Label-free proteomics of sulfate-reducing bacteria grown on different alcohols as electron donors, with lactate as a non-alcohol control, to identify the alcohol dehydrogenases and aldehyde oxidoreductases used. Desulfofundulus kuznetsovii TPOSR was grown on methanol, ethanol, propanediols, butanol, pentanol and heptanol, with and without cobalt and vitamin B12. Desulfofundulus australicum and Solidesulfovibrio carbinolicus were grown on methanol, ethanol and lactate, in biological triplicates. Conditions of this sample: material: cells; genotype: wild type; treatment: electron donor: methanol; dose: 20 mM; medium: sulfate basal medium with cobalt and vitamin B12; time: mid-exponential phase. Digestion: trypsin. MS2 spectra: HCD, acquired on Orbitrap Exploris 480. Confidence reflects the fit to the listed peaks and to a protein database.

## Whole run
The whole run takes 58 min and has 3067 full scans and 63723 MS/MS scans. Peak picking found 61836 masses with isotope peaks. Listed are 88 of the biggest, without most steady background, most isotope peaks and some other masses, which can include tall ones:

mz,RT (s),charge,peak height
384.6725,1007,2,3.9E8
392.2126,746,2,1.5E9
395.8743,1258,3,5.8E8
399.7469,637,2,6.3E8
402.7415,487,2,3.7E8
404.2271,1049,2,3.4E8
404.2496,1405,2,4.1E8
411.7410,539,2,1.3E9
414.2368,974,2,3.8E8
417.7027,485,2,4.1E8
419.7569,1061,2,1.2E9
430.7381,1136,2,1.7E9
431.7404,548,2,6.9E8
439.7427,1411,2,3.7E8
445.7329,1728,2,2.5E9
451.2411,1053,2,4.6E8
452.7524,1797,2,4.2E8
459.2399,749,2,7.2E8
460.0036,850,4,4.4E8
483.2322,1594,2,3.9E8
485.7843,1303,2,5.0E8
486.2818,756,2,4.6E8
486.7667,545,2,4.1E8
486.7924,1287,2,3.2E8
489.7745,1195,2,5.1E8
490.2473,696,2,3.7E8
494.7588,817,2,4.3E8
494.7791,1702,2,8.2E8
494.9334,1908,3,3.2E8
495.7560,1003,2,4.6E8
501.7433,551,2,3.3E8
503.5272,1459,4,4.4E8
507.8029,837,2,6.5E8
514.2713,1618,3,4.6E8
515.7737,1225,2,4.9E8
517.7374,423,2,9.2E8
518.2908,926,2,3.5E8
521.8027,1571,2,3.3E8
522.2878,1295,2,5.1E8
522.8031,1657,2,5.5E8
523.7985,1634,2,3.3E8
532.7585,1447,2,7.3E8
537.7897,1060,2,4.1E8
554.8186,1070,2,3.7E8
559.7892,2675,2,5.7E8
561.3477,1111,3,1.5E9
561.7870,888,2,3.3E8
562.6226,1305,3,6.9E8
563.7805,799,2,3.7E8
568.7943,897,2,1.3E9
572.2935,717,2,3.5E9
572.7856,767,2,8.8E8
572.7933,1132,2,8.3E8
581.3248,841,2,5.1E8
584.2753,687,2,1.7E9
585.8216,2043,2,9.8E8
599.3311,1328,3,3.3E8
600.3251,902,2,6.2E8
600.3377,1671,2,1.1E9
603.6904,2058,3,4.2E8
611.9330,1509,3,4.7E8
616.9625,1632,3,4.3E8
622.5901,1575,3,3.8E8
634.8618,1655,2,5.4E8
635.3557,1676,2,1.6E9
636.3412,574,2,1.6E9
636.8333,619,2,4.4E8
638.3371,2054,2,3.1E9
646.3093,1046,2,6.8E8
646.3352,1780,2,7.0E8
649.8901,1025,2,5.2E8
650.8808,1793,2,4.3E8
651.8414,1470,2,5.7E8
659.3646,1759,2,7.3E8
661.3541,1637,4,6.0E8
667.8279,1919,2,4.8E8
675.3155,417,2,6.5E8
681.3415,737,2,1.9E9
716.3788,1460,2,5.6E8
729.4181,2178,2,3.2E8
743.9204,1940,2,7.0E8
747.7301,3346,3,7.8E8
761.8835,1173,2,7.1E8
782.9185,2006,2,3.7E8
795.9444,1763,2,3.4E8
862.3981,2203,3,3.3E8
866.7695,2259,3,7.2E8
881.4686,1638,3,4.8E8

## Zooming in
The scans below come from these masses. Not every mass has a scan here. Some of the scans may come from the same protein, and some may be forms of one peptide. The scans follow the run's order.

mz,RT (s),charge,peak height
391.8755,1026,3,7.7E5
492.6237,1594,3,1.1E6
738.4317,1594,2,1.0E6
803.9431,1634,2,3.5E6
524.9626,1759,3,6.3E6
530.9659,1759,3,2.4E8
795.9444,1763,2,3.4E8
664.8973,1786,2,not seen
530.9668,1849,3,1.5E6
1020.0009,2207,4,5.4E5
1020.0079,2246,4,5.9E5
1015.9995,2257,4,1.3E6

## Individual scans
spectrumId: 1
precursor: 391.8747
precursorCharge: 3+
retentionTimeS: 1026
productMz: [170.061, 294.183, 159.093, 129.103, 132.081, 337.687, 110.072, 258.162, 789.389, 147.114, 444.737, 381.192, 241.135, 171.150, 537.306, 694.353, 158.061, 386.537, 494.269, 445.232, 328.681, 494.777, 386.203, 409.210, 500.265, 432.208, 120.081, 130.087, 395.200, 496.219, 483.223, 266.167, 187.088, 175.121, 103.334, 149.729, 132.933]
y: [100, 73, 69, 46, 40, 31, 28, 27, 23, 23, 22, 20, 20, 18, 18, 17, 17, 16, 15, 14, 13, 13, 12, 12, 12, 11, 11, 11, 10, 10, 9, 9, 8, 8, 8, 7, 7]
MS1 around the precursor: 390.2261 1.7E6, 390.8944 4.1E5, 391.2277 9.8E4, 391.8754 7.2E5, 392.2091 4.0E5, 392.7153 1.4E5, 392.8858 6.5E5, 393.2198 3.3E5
Best hit: WVVDHKDFK
Confidence in the match: confident, 99%
Matched peaks: [(110.072, "immonium H"), (120.081, "immonium F"), (129.103, "y1-18"), (130.087, "y1-17"), (147.114, "y1"), (159.093, "immonium W"), (258.162, "a2"), (294.183, "y2"), (328.681, "y5-18^2+"), (337.687, "y5^2+"), (381.192, "int(DHK)"), (386.203, "p-17^3+"), (386.537, "p-17^3+ M+1"), (395.200, "y6^2+"), (409.210, "y3"), (432.208, "b7-17^2+"), (444.737, "y7^2+"), (494.269, "y8^2+"), (496.219, "int(DHKD)"), (537.306, "y4"), (789.389, "y6")]

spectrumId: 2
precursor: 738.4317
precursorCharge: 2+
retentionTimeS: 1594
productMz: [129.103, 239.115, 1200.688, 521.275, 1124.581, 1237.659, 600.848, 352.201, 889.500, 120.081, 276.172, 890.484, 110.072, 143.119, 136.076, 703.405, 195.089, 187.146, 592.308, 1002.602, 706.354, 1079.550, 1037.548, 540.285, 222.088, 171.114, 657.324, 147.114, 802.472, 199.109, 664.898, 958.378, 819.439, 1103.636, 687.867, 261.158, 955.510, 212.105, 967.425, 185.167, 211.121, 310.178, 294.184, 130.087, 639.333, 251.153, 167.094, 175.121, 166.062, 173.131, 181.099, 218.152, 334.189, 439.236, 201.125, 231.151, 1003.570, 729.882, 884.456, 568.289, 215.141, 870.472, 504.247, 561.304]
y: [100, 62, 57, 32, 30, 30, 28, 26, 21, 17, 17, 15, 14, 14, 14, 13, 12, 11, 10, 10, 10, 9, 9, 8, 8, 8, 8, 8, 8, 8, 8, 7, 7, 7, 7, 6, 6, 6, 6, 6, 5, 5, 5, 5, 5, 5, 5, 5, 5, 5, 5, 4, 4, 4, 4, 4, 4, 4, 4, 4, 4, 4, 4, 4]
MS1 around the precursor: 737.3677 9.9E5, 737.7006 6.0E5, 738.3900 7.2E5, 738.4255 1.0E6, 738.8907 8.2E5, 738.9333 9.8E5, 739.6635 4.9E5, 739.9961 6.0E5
Best hit: FKPTLSVTAAELAK
Confidence in the match: confident, 99%
Matched peaks: [(120.081, "immonium F"), (129.103, "y1-18"), (130.087, "y1-17"), (147.114, "y1"), (201.125, "y2-17"), (218.152, "y2"), (276.172, "b2"), (352.201, "y7^2+"), (600.848, "y12^2+"), (664.898, "y13^2+"), (703.405, "y7"), (802.472, "y8"), (889.500, "y9"), (1002.602, "y10"), (1103.636, "y11"), (1200.688, "y12")]

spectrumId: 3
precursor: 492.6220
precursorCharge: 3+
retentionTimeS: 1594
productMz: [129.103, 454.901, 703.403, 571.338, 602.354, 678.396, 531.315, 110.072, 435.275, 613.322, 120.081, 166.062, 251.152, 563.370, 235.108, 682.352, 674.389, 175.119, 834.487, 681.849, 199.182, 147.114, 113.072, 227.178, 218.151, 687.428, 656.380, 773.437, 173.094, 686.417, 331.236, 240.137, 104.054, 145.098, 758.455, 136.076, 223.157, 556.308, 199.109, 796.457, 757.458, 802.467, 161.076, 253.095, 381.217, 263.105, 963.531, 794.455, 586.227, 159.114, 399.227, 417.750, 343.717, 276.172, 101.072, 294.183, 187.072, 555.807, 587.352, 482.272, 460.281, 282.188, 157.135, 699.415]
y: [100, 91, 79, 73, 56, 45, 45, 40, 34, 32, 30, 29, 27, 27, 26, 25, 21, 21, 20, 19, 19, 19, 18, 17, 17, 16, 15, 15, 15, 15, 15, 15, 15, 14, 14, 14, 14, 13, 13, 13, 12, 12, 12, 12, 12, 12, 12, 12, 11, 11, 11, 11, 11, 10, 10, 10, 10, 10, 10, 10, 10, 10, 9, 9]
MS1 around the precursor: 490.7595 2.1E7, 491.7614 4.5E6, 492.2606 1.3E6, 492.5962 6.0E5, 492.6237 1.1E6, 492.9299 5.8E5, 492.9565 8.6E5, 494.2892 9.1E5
Same neutral mass as scan 2, at another charge and at about the same time. Shared peaks include that scan's b2, y1, y2, y7 and y8.
Best hit: FKPTLSVTAAELAK
Confidence in the match: confident, 99%
Matched peaks: [(120.081, "immonium F"), (129.103, "y1-18"), (147.114, "y1"), (218.151, "y2"), (276.172, "b2"), (294.183, "b5^2+"), (331.236, "y3"), (399.227, "int(PTLS)"), (460.281, "y4"), (531.315, "y5"), (602.354, "y6"), (656.380, "b6-18"), (674.389, "b6"), (703.403, "y7"), (802.467, "y8")]

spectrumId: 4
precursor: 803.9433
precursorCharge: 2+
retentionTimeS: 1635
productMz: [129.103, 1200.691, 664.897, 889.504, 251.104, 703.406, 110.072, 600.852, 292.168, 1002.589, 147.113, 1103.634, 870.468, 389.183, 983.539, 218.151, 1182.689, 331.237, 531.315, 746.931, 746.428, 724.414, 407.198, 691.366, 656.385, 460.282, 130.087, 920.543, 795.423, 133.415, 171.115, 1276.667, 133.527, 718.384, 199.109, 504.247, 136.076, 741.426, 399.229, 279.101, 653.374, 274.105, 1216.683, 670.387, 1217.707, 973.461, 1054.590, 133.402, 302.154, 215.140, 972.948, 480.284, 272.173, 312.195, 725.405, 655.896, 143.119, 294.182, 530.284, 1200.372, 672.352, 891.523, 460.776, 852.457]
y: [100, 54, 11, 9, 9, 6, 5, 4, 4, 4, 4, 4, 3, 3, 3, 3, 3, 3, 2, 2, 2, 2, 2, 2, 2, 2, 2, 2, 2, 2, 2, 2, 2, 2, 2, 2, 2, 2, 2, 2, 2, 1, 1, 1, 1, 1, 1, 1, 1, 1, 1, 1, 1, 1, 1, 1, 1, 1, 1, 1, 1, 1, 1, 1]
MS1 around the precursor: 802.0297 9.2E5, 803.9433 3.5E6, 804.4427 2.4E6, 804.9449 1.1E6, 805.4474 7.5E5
Best hit: no reliable match

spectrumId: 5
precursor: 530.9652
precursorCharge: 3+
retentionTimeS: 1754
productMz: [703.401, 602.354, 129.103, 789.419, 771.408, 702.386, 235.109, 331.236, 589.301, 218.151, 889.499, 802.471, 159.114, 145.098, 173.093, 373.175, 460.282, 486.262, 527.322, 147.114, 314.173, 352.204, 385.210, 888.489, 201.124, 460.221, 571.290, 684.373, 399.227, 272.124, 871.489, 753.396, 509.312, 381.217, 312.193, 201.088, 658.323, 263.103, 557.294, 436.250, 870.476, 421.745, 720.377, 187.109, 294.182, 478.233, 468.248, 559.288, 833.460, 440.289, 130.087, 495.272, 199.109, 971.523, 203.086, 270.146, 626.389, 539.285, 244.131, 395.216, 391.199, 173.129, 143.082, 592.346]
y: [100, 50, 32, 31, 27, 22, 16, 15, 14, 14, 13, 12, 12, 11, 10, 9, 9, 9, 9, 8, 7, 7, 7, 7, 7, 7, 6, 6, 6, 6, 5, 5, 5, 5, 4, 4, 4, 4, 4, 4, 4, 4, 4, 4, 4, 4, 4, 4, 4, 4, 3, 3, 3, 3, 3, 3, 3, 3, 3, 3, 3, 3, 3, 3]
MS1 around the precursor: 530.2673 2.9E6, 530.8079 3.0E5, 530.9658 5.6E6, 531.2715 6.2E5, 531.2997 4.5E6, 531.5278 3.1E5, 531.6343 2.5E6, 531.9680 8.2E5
Compared with scan 2, this peptide measures about 115.02 Da heavier. The peaks in common include that scan's y1, y2, y7, y7^2+, y8 and y9. Shifted by that mass: scan 2's b2 to 391.199 (b3 here).
Best hit: DFKPTLSVTAAELAK
Confidence in the match: confident, 99%
Matched peaks: [(129.103, "y1-18"), (130.087, "y1-17"), (143.082, "int(AA)"), (145.098, "int(TA-28)"), (147.114, "y1"), (159.114, "int(SV-28)"), (173.093, "int(TA)"), (187.109, "int(SV)"), (199.109, "int(PT)"), (201.088, "int(AE)"), (201.124, "y2-17"), (218.151, "y2"), (235.109, "a2"), (244.131, "int(TAA)"), (263.103, "b2"), (272.124, "int(AAE)"), (294.182, "int(PTL-18)"), (312.193, "int(PTL)"), (314.173, "int(AEL)"), (331.236, "y3"), (352.204, "y7^2+"), (373.175, "int(TAAE)"), (385.210, "int(AAEL)"), (391.199, "b3"), (395.216, "b7^2+"), (399.227, "int(PTLS)"), (436.250, "y9-18^2+"), (440.289, "int(KPTL)"), (460.282, "y4"), (486.262, "b9-18^2+"), (495.272, "b9^2+"), (571.290, "b5-18"), (589.301, "b5"), (602.354, "y6"), (684.373, "b6-18"), (702.386, "b6"), (703.401, "y7"), (771.408, "b7-18"), (789.419, "b7"), (802.471, "y8"), (870.476, "b8-18"), (871.489, "y9-18"), (888.489, "b8"), (889.499, "y9"), (971.523, "b9-18")]

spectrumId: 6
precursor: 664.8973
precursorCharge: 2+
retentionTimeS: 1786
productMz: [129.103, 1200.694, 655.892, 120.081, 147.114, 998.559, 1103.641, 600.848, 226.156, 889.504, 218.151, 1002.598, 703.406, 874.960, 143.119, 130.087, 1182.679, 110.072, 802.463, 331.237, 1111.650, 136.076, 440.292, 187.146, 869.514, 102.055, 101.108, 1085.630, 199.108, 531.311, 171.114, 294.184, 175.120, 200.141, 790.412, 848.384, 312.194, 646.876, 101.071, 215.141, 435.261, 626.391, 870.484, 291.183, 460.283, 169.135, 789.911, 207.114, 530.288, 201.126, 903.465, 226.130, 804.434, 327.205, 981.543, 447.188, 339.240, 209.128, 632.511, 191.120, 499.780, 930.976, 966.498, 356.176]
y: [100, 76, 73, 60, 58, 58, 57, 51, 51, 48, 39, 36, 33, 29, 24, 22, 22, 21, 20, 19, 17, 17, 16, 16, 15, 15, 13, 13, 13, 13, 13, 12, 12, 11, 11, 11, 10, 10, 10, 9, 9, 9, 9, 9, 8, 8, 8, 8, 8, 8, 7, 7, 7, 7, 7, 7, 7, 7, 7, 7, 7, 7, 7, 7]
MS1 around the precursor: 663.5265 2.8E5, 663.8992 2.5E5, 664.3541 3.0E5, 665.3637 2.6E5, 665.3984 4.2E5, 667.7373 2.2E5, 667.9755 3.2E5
Against scan 3, the neutral mass is about 147.06 Da lighter. Shared peaks include that scan's y1, y2, y3, y4, y5, y7 and y8.
Best hit: KPTLSVTAAELAK
Confidence in the match: confident, 99%
Matched peaks: [(101.108, "a1"), (102.055, "immonium E"), (129.103, "y1-18"), (130.087, "y1-17"), (147.114, "y1"), (171.114, "int(PT-28)"), (187.146, "int(TL-28)"), (199.108, "int(PT)"), (200.141, "y2-18"), (201.126, "y2-17"), (209.128, "b2-17"), (215.141, "int(TL)"), (218.151, "y2"), (226.156, "b2"), (294.184, "int(PTL-18)"), (312.194, "int(PTL)"), (327.205, "b3"), (331.237, "y3"), (435.261, "b9^2+"), (440.292, "b4"), (460.283, "y4"), (499.780, "b10^2+"), (531.311, "y5"), (600.848, "y12^2+"), (626.391, "b6"), (655.892, "p-18^2+"), (703.406, "y7"), (802.463, "y8"), (869.514, "b9"), (889.504, "y9"), (981.543, "b10-17"), (998.559, "b10"), (1002.598, "y10"), (1085.630, "y11-18"), (1103.641, "y11"), (1111.650, "b11"), (1182.679, "b12"), (1200.694, "y12")]

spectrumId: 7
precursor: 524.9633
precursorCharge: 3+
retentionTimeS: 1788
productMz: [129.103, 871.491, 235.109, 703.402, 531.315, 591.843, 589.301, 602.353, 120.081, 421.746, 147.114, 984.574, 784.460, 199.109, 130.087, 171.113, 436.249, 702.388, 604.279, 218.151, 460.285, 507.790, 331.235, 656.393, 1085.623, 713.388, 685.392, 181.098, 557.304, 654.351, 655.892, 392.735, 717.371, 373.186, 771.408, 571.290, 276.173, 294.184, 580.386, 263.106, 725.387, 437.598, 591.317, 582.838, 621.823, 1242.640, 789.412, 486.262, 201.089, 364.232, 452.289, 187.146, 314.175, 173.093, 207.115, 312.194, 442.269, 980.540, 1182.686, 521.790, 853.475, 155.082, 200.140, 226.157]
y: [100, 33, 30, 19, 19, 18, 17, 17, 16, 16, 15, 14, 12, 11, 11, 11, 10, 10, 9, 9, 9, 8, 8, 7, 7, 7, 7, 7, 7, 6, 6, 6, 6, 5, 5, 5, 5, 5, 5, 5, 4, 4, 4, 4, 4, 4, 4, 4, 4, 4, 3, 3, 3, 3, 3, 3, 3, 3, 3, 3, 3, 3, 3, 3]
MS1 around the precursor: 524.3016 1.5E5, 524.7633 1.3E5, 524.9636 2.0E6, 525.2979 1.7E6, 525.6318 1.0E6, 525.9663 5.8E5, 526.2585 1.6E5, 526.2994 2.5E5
Relative to scan 5, this peptide measures about 18.01 Da lighter. Recurring here: scan 5's b5, b6, b7, y1, y2, y3, y4 and y6. Moved by the same mass, divided by the ion's charge: scan 5's b9^2+ to 486.262, y7 to 685.392, y8 to 784.460, y9 to 871.491.
Best hit: DFKPTLSVT[-18.0106]AAELAK
Confidence in the match: leaning, 70%
Other candidates: DFKPTLS[-18.0106]VTAAELAK - doubtful, 5%
Localization is not certain.
Matched peaks under the best match: [(120.081, "immonium F"), (129.103, "y1-18"), (130.087, "y1-17"), (147.114, "y1"), (155.082, "int(T[-18.0106]A)"), (171.113, "int(PT-28)"), (173.093, "int(AE-28)"), (181.098, "int(PT-18)"), (199.109, "int(PT)"), (200.140, "y2-18"), (201.089, "int(AE)"), (218.151, "y2"), (226.157, "int(KP)"), (235.109, "a2"), (263.106, "b2"), (276.173, "int(FK)"), (294.184, "int(PTL-18)"), (312.194, "int(PTL)"), (314.175, "int(AEL)"), (331.235, "y3"), (373.186, "b3-18"), (392.735, "y8^2+"), (436.249, "y9^2+"), (437.598, "y13^3+"), (442.269, "y4-18"), (460.285, "y4"), (486.262, "b9^2+"), (521.790, "b10^2+"), (531.315, "y5"), (557.304, "b11^2+"), (571.290, "b5-18"), (582.838, "y12-18^2+"), (589.301, "b5"), (591.843, "y12^2+"), (602.353, "y6"), (621.823, "b12^2+"), (655.892, "y13^2+"), (656.393, "y13^2+ M+1"), (685.392, "y7"), (702.388, "b6"), (771.408, "b7-18"), (784.460, "y8"), (789.412, "b7"), (853.475, "y9-18"), (871.491, "y9"), (984.574, "y10"), (1085.623, "y11"), (1182.686, "y12"), (1242.640, "b12")]

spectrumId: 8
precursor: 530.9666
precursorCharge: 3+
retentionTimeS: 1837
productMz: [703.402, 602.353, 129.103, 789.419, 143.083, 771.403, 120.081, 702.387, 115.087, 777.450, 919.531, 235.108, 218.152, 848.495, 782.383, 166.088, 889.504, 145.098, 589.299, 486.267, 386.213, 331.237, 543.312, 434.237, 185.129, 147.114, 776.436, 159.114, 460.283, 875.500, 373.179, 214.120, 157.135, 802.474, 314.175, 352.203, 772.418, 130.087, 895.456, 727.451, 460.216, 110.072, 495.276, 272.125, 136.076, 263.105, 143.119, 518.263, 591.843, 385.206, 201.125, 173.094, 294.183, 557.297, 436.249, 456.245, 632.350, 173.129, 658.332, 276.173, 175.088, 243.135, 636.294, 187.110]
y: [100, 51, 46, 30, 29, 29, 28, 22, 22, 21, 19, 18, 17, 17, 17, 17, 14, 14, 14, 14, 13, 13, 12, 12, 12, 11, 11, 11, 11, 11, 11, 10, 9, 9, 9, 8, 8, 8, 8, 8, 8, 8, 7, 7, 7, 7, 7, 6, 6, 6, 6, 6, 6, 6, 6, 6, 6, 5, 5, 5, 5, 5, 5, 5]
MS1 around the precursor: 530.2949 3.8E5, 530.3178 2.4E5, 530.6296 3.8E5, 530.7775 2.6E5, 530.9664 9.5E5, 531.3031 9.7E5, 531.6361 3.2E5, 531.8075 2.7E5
The same precursor as scan 5. Recurring here: scan 5's y2, y3, y4, y6, y7, y7^2+, y8 and y9.
Best hit: DFKPTLSVTAAELAK
Confidence in the match: confident, 99%
Matched peaks: [(115.087, "int(AA-28)"), (120.081, "immonium F"), (129.103, "y1-18"), (130.087, "y1-17"), (143.083, "int(AA)"), (145.098, "int(TA-28)"), (147.114, "y1"), (157.135, "int(LA-28)"), (159.114, "int(SV-28)"), (173.094, "int(TA)"), (185.129, "int(LA)"), (187.110, "int(SV)"), (201.125, "y2-17"), (218.152, "y2"), (235.108, "a2"), (243.135, "int(EL)"), (263.105, "b2"), (272.125, "int(AAE)"), (276.173, "int(FK)"), (314.175, "int(AEL)"), (331.237, "y3"), (352.203, "y7^2+"), (386.213, "b7-18^2+"), (436.249, "y9-18^2+"), (460.283, "y4"), (486.267, "b9-18^2+"), (495.276, "b9^2+"), (543.312, "y11-18^2+"), (557.297, "b11-18^2+"), (589.299, "b5"), (591.843, "y12-18^2+"), (602.353, "y6"), (702.387, "b6"), (703.402, "y7"), (771.403, "b7-18"), (789.419, "b7"), (802.474, "y8"), (889.504, "y9")]

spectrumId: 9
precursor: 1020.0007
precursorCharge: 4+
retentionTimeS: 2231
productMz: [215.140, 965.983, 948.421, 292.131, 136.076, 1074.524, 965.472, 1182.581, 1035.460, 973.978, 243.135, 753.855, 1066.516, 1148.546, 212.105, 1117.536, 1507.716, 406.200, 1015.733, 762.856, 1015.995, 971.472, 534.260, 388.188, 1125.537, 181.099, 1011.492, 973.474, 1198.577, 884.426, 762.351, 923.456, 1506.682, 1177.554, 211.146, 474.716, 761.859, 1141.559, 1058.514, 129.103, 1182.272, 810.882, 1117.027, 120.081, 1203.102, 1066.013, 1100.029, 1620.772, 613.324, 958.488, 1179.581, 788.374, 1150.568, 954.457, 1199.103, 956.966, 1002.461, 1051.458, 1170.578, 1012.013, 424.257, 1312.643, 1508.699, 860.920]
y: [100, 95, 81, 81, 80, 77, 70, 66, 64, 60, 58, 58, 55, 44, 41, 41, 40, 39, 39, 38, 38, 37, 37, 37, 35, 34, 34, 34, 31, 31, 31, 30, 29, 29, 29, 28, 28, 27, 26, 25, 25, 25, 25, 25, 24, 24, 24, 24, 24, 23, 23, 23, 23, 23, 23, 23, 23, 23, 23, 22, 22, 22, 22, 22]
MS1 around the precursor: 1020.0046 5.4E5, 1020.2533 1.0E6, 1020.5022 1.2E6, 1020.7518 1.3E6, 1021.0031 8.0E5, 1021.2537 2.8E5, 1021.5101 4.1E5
Best hit: EIYQPW[+15.9949]HTFKDNVGISTDPIVNPNFISPHNFM[+15.9949]MR
Confidence in the match: doubtful, 10%
Other candidates: EIYQPW[+15.9949]HTFKDNVGISTDPIVNPNFISPHNFMM[+15.9949]R - doubtful, 10%; EIYQPWH[+15.9949]TFKDNVGISTDPIVNPNFISPHNFM[+15.9949]MR - doubtful, 5%
Localization is not certain.
Matched peaks under the best match: [(120.081, "immonium F"), (136.076, "immonium Y"), (211.146, "int(PI)"), (212.105, "int(NP)"), (215.140, "a2"), (243.135, "b2"), (292.131, "int(YQ)"), (388.188, "b3-18"), (406.200, "b3"), (424.257, "int(PIVN)"), (474.716, "y7^2+"), (534.260, "b4"), (753.855, "y12^2+"), (788.374, "b12^2+"), (810.882, "y13^2+"), (884.426, "y7-64"), (948.421, "y7"), (956.966, "y16-17^2+"), (965.472, "y16^2+"), (1015.733, "p-17^4+"), (1035.460, "y8"), (1066.013, "b18-17^2+"), (1066.516, "b18-17^2+ M+1"), (1074.524, "b18^2+"), (1117.027, "y19^2+"), (1117.536, "y19^2+ M+1"), (1148.546, "y9"), (1170.578, "b20-18^2+"), (1179.581, "b20^2+"), (1506.682, "y12"), (1620.772, "y13")]

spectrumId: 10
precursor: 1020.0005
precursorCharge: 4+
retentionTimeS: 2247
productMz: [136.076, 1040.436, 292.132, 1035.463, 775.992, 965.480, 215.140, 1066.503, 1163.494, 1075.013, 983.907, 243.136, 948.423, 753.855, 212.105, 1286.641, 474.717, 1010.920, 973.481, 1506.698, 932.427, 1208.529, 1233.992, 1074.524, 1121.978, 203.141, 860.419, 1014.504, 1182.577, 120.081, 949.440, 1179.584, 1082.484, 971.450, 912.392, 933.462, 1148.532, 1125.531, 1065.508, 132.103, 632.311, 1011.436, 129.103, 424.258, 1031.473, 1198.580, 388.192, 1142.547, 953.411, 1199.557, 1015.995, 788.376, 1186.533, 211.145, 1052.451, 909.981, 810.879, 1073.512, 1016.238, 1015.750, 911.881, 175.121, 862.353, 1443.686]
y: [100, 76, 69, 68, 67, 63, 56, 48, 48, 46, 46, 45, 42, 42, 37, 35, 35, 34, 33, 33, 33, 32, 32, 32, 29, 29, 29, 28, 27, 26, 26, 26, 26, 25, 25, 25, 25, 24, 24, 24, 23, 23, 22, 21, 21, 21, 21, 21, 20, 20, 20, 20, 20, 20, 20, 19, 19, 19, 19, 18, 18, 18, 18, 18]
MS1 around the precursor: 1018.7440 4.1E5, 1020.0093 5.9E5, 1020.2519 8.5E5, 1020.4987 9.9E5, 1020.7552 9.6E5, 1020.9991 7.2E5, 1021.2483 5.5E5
Best hit: EIYQPW[+15.9949]HTFKDNVGISTDPIVNPNFISPHNFM[+15.9949]MR
Confidence in the match: doubtful, 10%
Other candidates: EIYQPW[+15.9949]HTFKDNVGISTDPIVNPNFISPHNFMM[+15.9949]R - doubtful, 10%; EIYQPWH[+15.9949]TFKDNVGISTDPIVNPNFISPHNFM[+15.9949]MR - doubtful, 5%
Localization is not certain.
Matched peaks under the best match: [(120.081, "immonium F"), (136.076, "immonium Y"), (175.121, "y1"), (215.140, "a2"), (243.136, "b2"), (388.192, "b3-18"), (424.258, "int(PIVN)"), (474.717, "y7^2+"), (753.855, "y12^2+"), (788.376, "b12^2+"), (810.879, "y13^2+"), (860.419, "y14^2+"), (948.423, "y7"), (953.411, "b7-17"), (965.480, "y16^2+"), (1014.504, "y17-17^2+"), (1015.750, "p-17^4+"), (1015.995, "p-17^4+ M+1"), (1016.238, "p-17^4+ M+2"), (1035.463, "y8"), (1065.508, "b18-18^2+"), (1073.512, "y18^2+"), (1074.524, "b18^2+"), (1148.532, "y9"), (1179.584, "b20^2+"), (1443.686, "b11-18"), (1506.698, "y12")]

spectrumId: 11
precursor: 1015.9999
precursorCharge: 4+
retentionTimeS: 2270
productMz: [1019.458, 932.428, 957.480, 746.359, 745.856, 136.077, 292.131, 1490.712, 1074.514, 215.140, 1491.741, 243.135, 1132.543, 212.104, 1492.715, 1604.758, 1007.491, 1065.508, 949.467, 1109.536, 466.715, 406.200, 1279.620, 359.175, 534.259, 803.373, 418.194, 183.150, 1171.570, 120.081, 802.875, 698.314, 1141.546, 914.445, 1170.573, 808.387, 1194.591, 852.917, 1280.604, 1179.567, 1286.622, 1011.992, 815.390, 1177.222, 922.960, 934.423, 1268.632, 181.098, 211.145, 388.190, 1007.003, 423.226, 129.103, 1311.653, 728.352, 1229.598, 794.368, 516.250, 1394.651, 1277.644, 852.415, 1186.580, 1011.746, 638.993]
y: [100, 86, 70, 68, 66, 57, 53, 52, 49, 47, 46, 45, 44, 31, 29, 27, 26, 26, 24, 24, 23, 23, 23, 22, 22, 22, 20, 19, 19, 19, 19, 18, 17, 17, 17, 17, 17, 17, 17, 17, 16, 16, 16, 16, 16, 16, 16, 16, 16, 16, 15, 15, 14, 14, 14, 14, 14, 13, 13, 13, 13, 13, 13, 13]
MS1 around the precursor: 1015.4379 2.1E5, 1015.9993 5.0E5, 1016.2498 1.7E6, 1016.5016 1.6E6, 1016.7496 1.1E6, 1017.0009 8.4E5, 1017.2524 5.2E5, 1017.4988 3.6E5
Best hit: EIYQPW[+15.9949]HTFKDNVGISTDPIVNPNFISPHNFMMR
Confidence in the match: doubtful, 25%
Other candidates: EIYQPWH[+15.9949]TFKDNVGISTDPIVNPNFISPHNFMMR - doubtful, 10%
Localization is not certain.
Matched peaks under the best match: [(120.081, "immonium F"), (136.077, "immonium Y"), (183.150, "int(PI-28)"), (211.145, "int(PI)"), (212.104, "int(NP)"), (215.140, "a2"), (243.135, "b2"), (292.131, "int(YQ)"), (359.175, "int(PNF)"), (388.190, "b3-18"), (406.200, "b3"), (418.194, "y6^2+"), (466.715, "y7^2+"), (516.250, "b4-18"), (534.259, "b4"), (698.314, "y5"), (745.856, "y12^2+"), (746.359, "y12^2+ M+1"), (794.368, "y13-17^2+"), (802.875, "y13^2+"), (803.373, "y13^2+ M+1"), (852.415, "y14^2+"), (852.917, "y14^2+ M+1"), (914.445, "b15-17^2+"), (922.960, "b15^2+"), (932.428, "y7"), (957.480, "y16^2+"), (1011.746, "p-17^4+"), (1011.992, "p-17^4+ M+1"), (1019.458, "y8"), (1065.508, "y18^2+"), (1074.514, "b18^2+"), (1132.543, "y9"), (1170.573, "b20-18^2+"), (1179.567, "b20^2+"), (1279.620, "y10"), (1490.712, "y12"), (1604.758, "y13")]

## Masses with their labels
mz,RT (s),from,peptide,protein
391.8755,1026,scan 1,WVVDHKDFK,aprA
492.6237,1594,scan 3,FKPTLSVTAAELAK,aprA
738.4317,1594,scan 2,FKPTLSVTAAELAK,aprA
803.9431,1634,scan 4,unknown,-
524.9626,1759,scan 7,DFKPTLSVT[-18.0106]AAELAK (uncertain),"aprA, if the peptide is right"
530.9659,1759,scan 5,DFKPTLSVTAAELAK,aprA
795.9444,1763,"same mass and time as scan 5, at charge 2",DFKPTLSVTAAELAK,aprA
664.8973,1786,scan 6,KPTLSVTAAELAK,aprA
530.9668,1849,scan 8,DFKPTLSVTAAELAK,aprA
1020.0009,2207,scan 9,EIYQPW[+15.9949]HTFKDNVGISTDPIVNPNFISPHNFM[+15.9949]MR (only a guess),"aprA, if the peptide is right"
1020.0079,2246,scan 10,EIYQPW[+15.9949]HTFKDNVGISTDPIVNPNFISPHNFM[+15.9949]MR (only a guess),"aprA, if the peptide is right"
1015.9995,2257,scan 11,EIYQPW[+15.9949]HTFKDNVGISTDPIVNPNFISPHNFMMR (only a guess),"aprA, if the peptide is right"

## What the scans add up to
- Scans 1, 2, 3, 5, 6 and 8: 4 peptides of Adenylyl-sulfate reductase subunit alpha (aprA, A0A4P6HRV0, Solidesulfovibrio carbinolicus). These scans cover residues 489-509 of its 666 residues. Scans 7, 9, 10 and 11 may belong here too.